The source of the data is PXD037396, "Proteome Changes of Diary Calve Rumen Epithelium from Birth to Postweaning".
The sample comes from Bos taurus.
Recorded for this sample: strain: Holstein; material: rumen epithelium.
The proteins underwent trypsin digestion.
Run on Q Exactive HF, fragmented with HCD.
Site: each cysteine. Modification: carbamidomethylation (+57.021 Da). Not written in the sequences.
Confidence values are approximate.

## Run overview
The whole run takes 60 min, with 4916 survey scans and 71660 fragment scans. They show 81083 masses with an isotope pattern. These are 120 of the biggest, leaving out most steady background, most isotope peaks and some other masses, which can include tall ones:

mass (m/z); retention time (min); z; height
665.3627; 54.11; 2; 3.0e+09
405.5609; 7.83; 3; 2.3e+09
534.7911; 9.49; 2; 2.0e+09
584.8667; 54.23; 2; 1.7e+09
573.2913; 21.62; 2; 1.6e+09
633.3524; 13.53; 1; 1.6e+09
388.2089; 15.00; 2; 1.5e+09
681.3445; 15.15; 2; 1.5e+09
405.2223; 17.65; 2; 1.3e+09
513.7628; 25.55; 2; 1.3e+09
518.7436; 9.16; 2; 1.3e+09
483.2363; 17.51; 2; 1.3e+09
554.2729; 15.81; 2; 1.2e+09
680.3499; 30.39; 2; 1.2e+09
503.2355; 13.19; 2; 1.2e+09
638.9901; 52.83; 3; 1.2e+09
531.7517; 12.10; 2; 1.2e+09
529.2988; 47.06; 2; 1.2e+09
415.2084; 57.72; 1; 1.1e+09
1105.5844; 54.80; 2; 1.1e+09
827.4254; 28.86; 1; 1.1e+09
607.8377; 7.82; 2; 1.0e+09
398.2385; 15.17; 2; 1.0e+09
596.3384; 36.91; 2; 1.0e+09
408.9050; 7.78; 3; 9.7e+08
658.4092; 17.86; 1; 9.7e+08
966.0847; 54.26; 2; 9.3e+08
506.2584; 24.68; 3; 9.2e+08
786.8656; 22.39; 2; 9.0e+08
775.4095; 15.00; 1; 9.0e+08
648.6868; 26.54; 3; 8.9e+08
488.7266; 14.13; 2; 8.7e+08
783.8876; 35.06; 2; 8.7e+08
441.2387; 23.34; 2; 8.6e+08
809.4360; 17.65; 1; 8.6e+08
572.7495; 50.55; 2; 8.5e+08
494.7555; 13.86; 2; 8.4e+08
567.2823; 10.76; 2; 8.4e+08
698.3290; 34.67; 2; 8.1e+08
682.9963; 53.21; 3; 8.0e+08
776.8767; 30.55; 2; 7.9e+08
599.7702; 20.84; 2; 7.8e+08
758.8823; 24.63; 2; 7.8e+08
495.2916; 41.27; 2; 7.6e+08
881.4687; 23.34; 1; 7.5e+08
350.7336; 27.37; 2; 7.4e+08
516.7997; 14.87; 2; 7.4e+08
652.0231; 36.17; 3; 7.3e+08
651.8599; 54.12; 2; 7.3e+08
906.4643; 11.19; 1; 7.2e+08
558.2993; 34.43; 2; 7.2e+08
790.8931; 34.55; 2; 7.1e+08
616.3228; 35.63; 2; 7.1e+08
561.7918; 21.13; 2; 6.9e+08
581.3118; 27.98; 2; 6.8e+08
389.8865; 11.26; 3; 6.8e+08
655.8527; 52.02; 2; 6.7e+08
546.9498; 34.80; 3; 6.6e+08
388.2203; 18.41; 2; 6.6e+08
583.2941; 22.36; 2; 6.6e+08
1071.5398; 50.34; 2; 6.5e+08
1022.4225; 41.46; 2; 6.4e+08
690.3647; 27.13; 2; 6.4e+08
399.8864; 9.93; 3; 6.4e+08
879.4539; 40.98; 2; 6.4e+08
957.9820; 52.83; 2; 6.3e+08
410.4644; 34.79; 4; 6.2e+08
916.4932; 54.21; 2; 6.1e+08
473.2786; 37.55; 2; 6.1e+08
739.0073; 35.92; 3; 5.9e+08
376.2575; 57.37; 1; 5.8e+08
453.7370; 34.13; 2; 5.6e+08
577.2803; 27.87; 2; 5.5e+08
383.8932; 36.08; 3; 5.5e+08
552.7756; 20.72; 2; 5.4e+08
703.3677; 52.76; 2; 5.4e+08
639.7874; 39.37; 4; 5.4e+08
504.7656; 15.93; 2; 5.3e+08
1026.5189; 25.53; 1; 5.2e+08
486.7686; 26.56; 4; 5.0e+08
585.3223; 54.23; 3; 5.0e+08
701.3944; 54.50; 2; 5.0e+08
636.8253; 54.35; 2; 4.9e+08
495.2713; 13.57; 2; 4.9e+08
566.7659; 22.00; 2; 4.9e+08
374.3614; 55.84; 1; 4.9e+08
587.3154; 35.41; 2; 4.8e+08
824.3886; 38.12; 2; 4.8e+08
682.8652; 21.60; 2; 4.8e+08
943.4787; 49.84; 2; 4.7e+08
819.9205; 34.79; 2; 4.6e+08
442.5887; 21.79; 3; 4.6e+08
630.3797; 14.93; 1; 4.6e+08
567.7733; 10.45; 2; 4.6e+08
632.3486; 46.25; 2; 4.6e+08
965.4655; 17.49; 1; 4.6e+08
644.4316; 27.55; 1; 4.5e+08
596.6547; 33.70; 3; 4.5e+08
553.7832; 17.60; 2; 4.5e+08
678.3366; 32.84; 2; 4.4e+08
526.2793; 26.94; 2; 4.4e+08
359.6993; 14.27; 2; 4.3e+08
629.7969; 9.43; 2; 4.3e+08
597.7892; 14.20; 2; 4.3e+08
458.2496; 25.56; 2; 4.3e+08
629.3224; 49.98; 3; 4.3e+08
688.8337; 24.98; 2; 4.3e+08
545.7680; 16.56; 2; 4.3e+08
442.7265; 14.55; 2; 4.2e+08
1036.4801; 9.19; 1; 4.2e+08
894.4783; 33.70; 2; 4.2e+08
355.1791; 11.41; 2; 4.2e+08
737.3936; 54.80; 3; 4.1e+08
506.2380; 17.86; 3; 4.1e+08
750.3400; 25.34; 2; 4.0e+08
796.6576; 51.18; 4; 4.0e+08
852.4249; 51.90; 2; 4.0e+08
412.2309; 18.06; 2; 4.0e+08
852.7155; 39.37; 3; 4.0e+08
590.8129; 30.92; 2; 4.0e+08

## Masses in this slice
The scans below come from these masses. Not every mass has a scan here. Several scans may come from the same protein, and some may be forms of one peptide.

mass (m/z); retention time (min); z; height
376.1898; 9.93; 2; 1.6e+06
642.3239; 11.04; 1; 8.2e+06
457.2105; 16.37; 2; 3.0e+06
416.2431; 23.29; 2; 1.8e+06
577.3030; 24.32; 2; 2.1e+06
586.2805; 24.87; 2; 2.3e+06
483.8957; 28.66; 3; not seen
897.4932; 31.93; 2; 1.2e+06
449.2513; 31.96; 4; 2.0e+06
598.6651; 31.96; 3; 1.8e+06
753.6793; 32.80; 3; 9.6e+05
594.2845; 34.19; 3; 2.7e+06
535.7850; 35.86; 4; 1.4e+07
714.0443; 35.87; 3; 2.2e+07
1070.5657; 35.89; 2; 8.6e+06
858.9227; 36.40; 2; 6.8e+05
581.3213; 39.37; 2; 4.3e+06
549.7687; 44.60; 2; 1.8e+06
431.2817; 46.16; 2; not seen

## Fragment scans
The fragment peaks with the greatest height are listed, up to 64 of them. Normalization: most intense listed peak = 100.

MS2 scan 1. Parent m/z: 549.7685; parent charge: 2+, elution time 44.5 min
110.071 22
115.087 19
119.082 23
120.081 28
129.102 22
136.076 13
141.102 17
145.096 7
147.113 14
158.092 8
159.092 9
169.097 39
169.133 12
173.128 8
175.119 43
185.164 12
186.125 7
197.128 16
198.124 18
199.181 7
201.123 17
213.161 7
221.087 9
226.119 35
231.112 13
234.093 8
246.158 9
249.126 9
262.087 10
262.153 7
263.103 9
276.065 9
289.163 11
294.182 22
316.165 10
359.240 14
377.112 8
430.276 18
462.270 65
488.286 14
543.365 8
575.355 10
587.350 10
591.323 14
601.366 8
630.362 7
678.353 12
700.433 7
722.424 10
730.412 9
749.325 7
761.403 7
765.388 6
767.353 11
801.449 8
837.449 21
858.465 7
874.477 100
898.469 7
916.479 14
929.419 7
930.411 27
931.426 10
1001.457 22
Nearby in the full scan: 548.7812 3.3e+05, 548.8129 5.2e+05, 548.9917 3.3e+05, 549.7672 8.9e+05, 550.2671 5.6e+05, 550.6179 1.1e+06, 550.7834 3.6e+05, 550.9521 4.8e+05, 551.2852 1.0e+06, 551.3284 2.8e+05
Proposed peptide: TCDFLPAFK (0.99)
Peak identities: 147.113 [y1] | 294.182 [y2] | 462.270 [y4] | 575.355 [y5] | 722.424 [y6] | 837.449 [y7] | 262.087 [b2] | 377.112 [b3] | 129.102 [y1-H2O] | 234.093 [a2] | 120.081 [F immonium]

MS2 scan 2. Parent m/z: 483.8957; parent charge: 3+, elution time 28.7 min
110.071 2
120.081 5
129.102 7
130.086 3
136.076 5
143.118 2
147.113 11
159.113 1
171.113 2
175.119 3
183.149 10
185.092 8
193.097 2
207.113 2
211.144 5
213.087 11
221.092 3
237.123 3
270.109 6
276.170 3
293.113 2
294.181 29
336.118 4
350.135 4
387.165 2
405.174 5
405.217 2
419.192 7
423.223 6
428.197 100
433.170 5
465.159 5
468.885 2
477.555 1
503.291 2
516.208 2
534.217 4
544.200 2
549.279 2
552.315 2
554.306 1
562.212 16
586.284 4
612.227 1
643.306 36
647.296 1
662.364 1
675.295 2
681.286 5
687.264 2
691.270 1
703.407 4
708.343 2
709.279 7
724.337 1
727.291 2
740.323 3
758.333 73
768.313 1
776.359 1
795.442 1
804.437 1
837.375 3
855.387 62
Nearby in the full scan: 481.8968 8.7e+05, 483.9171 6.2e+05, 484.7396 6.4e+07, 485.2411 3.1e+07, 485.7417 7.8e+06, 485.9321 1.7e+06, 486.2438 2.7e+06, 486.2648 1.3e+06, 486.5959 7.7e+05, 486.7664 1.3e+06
Proposed peptide: YGGKDYGLDEFGK isolated at M+1 (0.70)
Peak identities: 147.113 [y1] | 586.284 [y10^2] | 643.306 [y12^2] | 221.092 [b2] | 129.102 [y1-H2O] | 130.086 [y1-NH3] | 837.375 [b8-NH3] | 419.192 [b8-NH3^2] | 193.097 [a2] | 477.555 [prec-H2O^3] | 120.081 [F immonium] | 136.076 [Y immonium]

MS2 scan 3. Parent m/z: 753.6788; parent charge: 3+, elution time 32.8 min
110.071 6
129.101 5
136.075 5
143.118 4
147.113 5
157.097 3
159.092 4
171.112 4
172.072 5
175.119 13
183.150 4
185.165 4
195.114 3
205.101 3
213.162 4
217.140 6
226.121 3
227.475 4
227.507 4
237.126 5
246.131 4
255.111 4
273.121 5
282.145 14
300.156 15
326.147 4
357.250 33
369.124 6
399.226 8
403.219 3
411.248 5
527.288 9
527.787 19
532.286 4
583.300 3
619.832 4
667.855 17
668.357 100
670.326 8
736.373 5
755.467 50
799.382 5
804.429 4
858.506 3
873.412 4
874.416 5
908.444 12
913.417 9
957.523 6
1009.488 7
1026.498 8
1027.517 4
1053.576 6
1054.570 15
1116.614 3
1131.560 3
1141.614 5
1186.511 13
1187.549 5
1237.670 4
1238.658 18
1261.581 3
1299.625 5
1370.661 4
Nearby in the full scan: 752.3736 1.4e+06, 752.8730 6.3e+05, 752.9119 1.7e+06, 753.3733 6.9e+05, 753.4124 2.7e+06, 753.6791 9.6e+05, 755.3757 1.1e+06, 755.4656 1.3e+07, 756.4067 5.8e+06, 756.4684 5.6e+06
Proposed peptide: GNTAAQMSQALCLNESGDVHR (0.99)
Peak identities: 175.119 [y1] | 411.248 [y3] | 583.300 [y5] | 670.326 [y6] | 799.382 [y7] | 913.417 [y8] | 1026.498 [y9] | 1186.511 [y10] | 1299.625 [y11] | 1370.661 [y12] | 172.072 [b2] | 273.121 [b3] | 1009.488 [y9-NH3] | 255.111 [b3-H2O] | 326.147 [b4-H2O] | 110.071 [H immonium]

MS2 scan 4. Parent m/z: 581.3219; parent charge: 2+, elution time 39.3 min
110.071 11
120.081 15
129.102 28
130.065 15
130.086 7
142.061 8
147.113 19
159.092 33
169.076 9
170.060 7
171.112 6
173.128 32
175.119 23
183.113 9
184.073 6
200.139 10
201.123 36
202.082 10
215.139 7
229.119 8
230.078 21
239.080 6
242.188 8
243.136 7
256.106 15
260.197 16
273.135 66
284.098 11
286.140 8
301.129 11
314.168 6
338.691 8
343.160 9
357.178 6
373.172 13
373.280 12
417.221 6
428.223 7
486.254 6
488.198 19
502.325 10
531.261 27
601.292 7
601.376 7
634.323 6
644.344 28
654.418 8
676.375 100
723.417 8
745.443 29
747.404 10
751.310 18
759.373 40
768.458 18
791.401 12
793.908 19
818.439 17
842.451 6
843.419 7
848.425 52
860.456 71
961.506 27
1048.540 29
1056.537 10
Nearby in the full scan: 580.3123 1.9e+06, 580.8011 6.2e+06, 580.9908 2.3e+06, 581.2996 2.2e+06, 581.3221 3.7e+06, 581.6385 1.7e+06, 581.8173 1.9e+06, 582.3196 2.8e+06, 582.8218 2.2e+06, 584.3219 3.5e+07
Proposed peptide: ISLGDP[Oxidation]AAVFR (0.35)
Peak identities: 175.119 [y1] | 676.375 [y6] | 338.691 [y6^2] | 791.401 [y7] | 848.425 [y8] | 961.506 [y9] | 1048.540 [y10] | 201.123 [b2] | 486.254 [b5] | 183.113 [b2-H2O] | 173.128 [a2] | 286.140 [int LGD] | 373.172 [int SLGD] | 120.081 [F immonium]

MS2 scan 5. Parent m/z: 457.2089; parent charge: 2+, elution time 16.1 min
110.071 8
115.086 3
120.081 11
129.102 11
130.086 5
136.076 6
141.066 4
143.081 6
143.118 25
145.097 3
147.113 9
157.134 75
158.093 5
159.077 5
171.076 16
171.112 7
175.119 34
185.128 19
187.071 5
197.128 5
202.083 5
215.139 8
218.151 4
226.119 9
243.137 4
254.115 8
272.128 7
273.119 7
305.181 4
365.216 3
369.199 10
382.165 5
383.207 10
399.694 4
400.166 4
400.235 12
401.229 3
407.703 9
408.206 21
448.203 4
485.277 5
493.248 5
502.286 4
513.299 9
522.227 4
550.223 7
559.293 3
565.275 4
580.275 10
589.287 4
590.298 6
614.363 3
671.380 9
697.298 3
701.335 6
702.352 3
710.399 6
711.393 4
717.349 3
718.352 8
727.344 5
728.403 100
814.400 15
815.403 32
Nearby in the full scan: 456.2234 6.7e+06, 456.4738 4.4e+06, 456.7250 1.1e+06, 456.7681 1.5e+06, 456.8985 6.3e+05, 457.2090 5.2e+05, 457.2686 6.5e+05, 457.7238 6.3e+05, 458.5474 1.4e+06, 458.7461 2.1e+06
Proposed peptide: ADFSGMSAK (0.90)
Peak identities: 147.113 [y1] | 218.151 [y2] | 305.181 [y3] | 493.248 [y5] | 580.275 [y6] | 727.344 [y7] | 187.071 [b2] | 129.102 [y1-H2O] | 130.086 [y1-NH3] | 159.077 [a2] | 448.203 [prec-H2O^2] | 120.081 [F immonium]

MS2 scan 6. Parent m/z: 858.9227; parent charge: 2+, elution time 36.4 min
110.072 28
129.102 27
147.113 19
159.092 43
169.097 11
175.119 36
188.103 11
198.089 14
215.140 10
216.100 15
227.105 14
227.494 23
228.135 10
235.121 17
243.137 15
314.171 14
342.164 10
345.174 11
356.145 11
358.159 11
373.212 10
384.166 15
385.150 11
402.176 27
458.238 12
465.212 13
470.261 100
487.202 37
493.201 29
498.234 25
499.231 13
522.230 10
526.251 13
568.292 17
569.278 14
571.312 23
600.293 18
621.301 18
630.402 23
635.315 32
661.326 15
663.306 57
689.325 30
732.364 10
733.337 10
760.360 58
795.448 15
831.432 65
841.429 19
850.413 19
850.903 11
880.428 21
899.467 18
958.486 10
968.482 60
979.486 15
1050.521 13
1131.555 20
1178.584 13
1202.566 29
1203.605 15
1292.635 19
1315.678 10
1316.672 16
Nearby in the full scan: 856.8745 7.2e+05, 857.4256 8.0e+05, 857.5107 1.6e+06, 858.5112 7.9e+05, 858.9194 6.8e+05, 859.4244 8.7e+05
Proposed peptide: QSWLAYPHYTPPEK (0.98)
Peak identities: 147.113 [y1] | 373.212 [y3] | 470.261 [y4] | 571.312 [y5] | 968.482 [y8] | 1131.555 [y9] | 1202.566 [y10] | 1315.678 [y11] | 216.100 [b2] | 402.176 [b3] | 129.102 [y1-H2O] | 198.089 [b2-H2O] | 384.166 [b3-H2O] | 385.150 [b3-NH3] | 498.234 [b4-NH3] | 568.292 [b5-H2O] | 569.278 [b5-NH3] | 188.103 [a2] | 850.413 [prec-NH3^2] | 458.238 [int SWLA] | 499.231 [int PHYT] | 110.072 [H immonium] | 159.092 [W immonium]

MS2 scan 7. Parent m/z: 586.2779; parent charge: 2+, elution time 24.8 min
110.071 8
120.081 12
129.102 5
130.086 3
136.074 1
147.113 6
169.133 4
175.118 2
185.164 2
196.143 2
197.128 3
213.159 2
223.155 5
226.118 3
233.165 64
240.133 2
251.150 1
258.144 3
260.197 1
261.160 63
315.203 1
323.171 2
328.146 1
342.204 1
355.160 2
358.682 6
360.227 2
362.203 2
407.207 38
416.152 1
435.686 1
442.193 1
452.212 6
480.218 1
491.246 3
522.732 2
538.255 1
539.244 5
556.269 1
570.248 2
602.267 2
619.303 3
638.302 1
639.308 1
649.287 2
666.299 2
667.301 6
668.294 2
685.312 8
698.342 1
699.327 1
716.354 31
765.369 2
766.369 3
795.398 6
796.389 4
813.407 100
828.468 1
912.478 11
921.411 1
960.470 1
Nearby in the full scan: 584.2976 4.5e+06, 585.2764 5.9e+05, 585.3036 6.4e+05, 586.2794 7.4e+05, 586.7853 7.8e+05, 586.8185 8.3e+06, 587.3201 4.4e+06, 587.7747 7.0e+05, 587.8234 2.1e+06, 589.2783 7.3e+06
Proposed peptide: HINDWVMEK (0.90)
Peak identities: 147.113 [y1] | 921.411 [y7] | 251.150 [b2] | 480.218 [b4] | 666.299 [b5] | 765.369 [b6] | 129.102 [y1-H2O] | 130.086 [y1-NH3] | 258.144 [y2-H2O] | 223.155 [a2] | 638.302 [a5] | 110.071 [H immonium]

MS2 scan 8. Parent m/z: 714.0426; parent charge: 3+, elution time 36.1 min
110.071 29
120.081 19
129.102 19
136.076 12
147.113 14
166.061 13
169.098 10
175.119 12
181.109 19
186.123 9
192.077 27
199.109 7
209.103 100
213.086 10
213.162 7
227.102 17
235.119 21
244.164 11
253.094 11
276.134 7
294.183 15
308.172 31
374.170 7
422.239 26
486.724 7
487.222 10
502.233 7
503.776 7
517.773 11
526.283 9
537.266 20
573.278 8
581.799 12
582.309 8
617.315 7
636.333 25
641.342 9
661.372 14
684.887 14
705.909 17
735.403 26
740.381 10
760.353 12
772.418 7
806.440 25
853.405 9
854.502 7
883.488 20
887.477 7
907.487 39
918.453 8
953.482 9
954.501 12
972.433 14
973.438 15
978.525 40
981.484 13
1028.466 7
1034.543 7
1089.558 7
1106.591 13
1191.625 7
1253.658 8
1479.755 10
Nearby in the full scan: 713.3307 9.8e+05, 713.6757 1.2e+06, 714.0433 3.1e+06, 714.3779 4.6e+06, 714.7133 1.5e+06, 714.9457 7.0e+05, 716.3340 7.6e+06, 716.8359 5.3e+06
Proposed peptide: AHVGKPAPEFQATAVVDGAFK (0.99)
Peak identities: 147.113 [y1] | 294.183 [y2] | 422.239 [y4] | 537.266 [y5] | 636.333 [y6] | 735.403 [y7] | 806.440 [y8] | 907.487 [y9] | 978.525 [y10] | 1106.591 [y11] | 1253.658 [y12] | 1479.755 [y14] | 740.381 [y14^2] | 209.103 [b2] | 308.172 [b3] | 661.372 [b7] | 887.477 [b9] | 1034.543 [b10] | 517.773 [b10^2] | 581.799 [b11^2] | 617.315 [b12^2] | 129.102 [y1-H2O] | 1089.558 [y11-NH3] | 181.109 [a2] | 169.098 [int PA] | 186.123 [int GK] | 199.109 [int PE-CO] | 227.102 [int PE] | 276.134 [int FQ] | 374.170 [int PEF] | 502.233 [int PEFQ] | 110.071 [H immonium] | 120.081 [F immonium]

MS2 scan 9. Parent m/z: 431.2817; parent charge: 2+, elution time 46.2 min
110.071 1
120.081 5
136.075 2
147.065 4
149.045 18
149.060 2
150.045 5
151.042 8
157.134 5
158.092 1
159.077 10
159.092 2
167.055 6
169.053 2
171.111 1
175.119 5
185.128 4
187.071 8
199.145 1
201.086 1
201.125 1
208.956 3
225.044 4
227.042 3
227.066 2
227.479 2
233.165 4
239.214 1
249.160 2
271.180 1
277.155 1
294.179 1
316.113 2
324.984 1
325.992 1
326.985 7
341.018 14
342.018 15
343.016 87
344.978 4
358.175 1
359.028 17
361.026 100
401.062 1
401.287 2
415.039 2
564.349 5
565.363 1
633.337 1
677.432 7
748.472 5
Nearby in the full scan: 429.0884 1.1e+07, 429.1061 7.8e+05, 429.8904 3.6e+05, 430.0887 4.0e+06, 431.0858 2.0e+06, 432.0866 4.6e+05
Proposed peptide: LALYILR (0.90)
Peak identities: 175.119 [y1] | 401.287 [y3] | 564.349 [y4] | 677.432 [y5] | 748.472 [y6] | 185.128 [b2] | 158.092 [y1-NH3] | 271.180 [y2-NH3] | 157.134 [a2] | 136.075 [Y immonium]

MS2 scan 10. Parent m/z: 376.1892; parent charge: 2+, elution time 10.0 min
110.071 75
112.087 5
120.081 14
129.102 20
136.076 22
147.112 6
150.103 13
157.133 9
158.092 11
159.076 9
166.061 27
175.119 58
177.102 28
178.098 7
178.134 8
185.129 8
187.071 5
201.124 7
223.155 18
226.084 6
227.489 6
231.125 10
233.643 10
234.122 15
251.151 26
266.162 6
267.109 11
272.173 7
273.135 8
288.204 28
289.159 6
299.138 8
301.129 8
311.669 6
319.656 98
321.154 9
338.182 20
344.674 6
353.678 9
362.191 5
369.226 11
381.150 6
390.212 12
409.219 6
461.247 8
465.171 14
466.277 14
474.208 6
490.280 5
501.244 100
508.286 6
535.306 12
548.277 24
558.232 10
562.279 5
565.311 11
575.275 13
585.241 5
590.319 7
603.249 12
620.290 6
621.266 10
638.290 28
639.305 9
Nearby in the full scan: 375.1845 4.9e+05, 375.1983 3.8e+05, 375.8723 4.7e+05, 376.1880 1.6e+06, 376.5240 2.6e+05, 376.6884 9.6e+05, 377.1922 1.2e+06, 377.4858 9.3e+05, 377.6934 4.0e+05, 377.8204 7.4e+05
Proposed peptide: GEGVAYR (0.85)
Peak identities: 175.119 [y1] | 338.182 [y2] | 409.219 [y3] | 508.286 [y4] | 565.311 [y5] | 187.071 [b2] | 158.092 [y1-NH3] | 321.154 [y2-NH3] | 490.280 [y4-H2O] | 548.277 [y5-NH3] | 226.084 [b3-H2O] | 159.076 [a2] | 112.087 [R-NH3 immonium] | 136.076 [Y immonium]

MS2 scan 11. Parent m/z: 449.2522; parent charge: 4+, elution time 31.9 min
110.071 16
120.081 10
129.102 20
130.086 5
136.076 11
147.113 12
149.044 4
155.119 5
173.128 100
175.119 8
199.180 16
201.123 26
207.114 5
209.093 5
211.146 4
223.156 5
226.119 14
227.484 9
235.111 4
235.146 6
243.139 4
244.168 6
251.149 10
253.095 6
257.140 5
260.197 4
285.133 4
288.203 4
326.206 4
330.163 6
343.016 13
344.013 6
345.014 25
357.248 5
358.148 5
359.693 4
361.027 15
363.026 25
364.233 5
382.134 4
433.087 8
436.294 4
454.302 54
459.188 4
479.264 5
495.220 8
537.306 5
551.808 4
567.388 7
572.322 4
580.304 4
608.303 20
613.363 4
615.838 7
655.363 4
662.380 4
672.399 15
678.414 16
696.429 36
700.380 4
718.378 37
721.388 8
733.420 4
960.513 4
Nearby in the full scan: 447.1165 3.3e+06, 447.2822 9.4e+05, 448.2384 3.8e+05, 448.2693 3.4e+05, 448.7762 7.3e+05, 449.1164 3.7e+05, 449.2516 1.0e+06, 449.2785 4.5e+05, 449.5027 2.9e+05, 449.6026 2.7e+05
Proposed peptide: ILHDEILNKPMETLK (0.99)
Peak identities: 147.113 [y1] | 260.197 [y2] | 718.378 [y6] | 359.693 [y6^2] | 960.513 [y8] | 537.306 [y9^2] | 364.233 [b3] | 479.264 [b4] | 608.303 [b5] | 721.388 [b6] | 129.102 [y1-H2O] | 130.086 [y1-NH3] | 700.380 [y6-H2O] | 199.180 [a2] | 110.071 [H immonium]

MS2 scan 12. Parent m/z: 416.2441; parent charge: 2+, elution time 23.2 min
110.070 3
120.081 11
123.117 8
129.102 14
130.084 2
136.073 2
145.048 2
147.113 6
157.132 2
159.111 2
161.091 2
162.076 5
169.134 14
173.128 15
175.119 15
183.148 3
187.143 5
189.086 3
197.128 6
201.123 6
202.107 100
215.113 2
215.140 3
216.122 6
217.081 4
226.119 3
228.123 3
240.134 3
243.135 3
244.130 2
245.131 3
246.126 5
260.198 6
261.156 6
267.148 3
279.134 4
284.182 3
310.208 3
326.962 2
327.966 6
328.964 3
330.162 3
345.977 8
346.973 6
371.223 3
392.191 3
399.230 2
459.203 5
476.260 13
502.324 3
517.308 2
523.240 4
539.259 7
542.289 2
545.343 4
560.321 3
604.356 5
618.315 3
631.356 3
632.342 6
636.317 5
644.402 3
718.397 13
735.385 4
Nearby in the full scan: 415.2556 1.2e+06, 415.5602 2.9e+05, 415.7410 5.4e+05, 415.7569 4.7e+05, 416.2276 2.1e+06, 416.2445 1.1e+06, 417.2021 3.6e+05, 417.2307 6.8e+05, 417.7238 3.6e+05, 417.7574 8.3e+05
Proposed peptide: ISEIELK (0.85); else LTDEIIK (0.05)
Peak identities under the best match: 147.113 [y1] | 260.198 [y2] | 502.324 [y4] | 631.356 [y5] | 718.397 [y6] | 201.123 [b2] | 330.162 [b3] | 129.102 [y1-H2O] | 130.084 [y1-NH3] | 371.223 [y3-H2O] | 173.128 [a2]

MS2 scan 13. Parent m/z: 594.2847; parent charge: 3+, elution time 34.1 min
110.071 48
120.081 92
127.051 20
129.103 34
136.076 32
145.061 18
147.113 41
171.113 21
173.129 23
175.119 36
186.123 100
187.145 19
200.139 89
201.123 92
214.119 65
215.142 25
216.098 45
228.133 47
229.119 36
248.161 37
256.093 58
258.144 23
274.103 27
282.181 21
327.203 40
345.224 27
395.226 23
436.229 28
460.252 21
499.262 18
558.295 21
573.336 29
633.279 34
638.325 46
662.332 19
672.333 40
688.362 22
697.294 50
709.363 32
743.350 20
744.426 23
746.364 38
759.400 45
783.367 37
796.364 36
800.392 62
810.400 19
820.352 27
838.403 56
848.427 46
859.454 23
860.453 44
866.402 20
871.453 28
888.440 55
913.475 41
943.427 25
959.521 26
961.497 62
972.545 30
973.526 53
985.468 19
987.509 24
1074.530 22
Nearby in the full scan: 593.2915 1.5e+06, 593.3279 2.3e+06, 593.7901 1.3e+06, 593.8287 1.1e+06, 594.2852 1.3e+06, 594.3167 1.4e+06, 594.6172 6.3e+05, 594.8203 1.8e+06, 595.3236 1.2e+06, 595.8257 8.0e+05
Proposed peptide: ARPPSEAEFVDCFQK (0.90)
Peak identities: 147.113 [y1] | 697.294 [y5] | 796.364 [y6] | 943.427 [y7] | 638.325 [b6] | 709.363 [b7] | 838.403 [b8] | 985.468 [b9] | 129.103 [y1-H2O] | 258.144 [y2-NH3] | 120.081 [F immonium]
Likely also present: NVLLLGEDGAGK, 2+, precursor 593.33. Ions: 214.119 [b2] | 327.203 [b3] | 633.279 [y7] | 746.364 [y8] | 859.454 [y9]

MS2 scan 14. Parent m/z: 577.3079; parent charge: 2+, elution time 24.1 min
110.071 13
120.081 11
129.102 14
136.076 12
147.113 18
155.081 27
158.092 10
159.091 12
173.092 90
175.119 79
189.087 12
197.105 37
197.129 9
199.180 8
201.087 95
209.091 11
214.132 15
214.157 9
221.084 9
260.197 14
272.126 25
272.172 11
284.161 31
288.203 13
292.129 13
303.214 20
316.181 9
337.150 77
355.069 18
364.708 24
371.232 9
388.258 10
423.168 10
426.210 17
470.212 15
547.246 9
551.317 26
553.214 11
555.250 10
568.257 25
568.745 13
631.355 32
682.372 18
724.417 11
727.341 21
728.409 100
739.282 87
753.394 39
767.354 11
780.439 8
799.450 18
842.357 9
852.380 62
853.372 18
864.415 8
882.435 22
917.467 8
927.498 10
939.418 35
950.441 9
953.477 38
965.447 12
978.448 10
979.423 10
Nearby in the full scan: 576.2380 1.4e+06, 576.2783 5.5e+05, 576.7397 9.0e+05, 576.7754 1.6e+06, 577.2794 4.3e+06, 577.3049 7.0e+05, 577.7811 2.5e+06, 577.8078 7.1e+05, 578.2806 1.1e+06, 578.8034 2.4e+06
Proposed peptide: EPQAPPYVPR (0.90)
Peak identities: 175.119 [y1] | 272.172 [y2] | 631.355 [y5] | 316.181 [y5^2] | 728.409 [y6] | 364.708 [y6^2] | 799.450 [y7] | 927.498 [y8] | 882.435 [b8] | 158.092 [y1-NH3] | 209.091 [b2-H2O] | 337.150 [b3-H2O] | 136.076 [Y immonium]
Likely also present: AEAEAMYQIK, 2+, precursor 577.28. Ions: 147.113 [y1] | 201.087 [b2] | 260.197 [y2] | 272.126 [b3] | 388.258 [y3] | 551.317 [y4] | 753.394 [y6] | 953.477 [y8]

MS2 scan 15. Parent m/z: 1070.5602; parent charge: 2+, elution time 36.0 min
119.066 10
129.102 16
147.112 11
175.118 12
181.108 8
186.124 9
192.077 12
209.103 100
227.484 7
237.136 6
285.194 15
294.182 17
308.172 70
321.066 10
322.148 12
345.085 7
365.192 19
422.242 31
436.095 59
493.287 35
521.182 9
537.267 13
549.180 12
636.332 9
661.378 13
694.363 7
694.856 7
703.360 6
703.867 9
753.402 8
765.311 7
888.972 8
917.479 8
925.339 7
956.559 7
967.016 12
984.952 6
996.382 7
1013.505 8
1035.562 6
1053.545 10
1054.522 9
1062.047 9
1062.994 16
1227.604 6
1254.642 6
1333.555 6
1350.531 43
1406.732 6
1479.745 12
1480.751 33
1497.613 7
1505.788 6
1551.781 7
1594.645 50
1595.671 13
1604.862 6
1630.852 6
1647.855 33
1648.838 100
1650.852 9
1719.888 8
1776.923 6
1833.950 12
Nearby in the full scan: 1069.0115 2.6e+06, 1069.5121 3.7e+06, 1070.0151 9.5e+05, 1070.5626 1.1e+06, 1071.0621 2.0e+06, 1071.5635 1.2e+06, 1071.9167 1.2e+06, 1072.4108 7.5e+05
The same neutral mass as scan 8, at another charge and at about the same time. The peaks in common include that scan's b3, b7, y1, y2, y4, y5, y6 and y14.
Proposed peptide: AHVGKPAPEFQATAVVDGAFK (0.99)
Peak identities: 147.112 [y1] | 294.182 [y2] | 422.242 [y4] | 537.267 [y5] | 636.332 [y6] | 1479.745 [y14] | 1647.855 [y16] | 209.103 [b2] | 308.172 [b3] | 365.192 [b4] | 493.287 [b5] | 661.378 [b7] | 703.360 [b14^2] | 129.102 [y1-H2O] | 694.363 [b14-H2O^2] | 694.856 [b14-NH3^2] | 181.108 [a2] | 1062.047 [prec-NH3^2] | 285.194 [int VGK] | 703.867 [b14^2 13C]

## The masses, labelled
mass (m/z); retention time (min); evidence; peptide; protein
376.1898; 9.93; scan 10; GEGVAYR; MYOF
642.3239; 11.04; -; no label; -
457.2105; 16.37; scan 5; ADFSGMSAK; SERPINB8
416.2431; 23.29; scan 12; ISEIELK; Serine/arginine-rich splicing factor 9 (A0AAA9S8J7)
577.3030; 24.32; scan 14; EPQAPPYVPR; EPS8L2
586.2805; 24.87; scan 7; HINDWVMEK; SERPINB8
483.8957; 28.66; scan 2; YGGKDYGLDEFGK isolated at M+1 (uncertain); MYOF, if the peptide is right
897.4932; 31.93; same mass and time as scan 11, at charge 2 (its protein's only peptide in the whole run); ILHDEILNKPMETLK; SLC35A3 (rests on one peptide)
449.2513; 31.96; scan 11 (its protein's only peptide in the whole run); ILHDEILNKPMETLK; SLC35A3 (rests on one peptide)
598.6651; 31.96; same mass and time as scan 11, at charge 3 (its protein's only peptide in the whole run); ILHDEILNKPMETLK; SLC35A3 (rests on one peptide)
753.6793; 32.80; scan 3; GNTAAQMSQALCLNESGDVHR; SERPINB8
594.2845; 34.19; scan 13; ARPPSEAEFVDCFQK; EPS8L2
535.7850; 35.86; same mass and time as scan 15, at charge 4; AHVGKPAPEFQATAVVDGAFK; PRDX2
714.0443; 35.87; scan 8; AHVGKPAPEFQATAVVDGAFK; PRDX2
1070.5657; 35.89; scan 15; AHVGKPAPEFQATAVVDGAFK; PRDX2
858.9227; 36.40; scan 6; QSWLAYPHYTPPEK; PCYOX1
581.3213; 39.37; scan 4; ISLGDP[Oxidation]AAVFR (only a guess); COL6A2, if the peptide is right
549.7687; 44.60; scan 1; TCDFLPAFK; SERPINB8
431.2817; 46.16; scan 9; LALYILR; MYOF

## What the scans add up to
- Scans 1, 3, 5 and 7: 4 peptides of Serpin B8 (SERPINB8, Q5BIR5). These scans cover residues 48-68, 97-105, 131-139 and 297-305 of its 374 residues.
- Scans 9 and 10: 2 peptides of Myoferlin (MYOF, F1N3I4). These scans cover residues 527-533 and 1711-1717 of its 2045 residues. Scan 2 may belong here too.
- Scans 13 and 14: 2 peptides of Epidermal growth factor receptor kinase substrate 8-like protein 2 (EPS8L2, G5E5T1). These scans cover residues 445-459 and 548-557 of its 851 residues.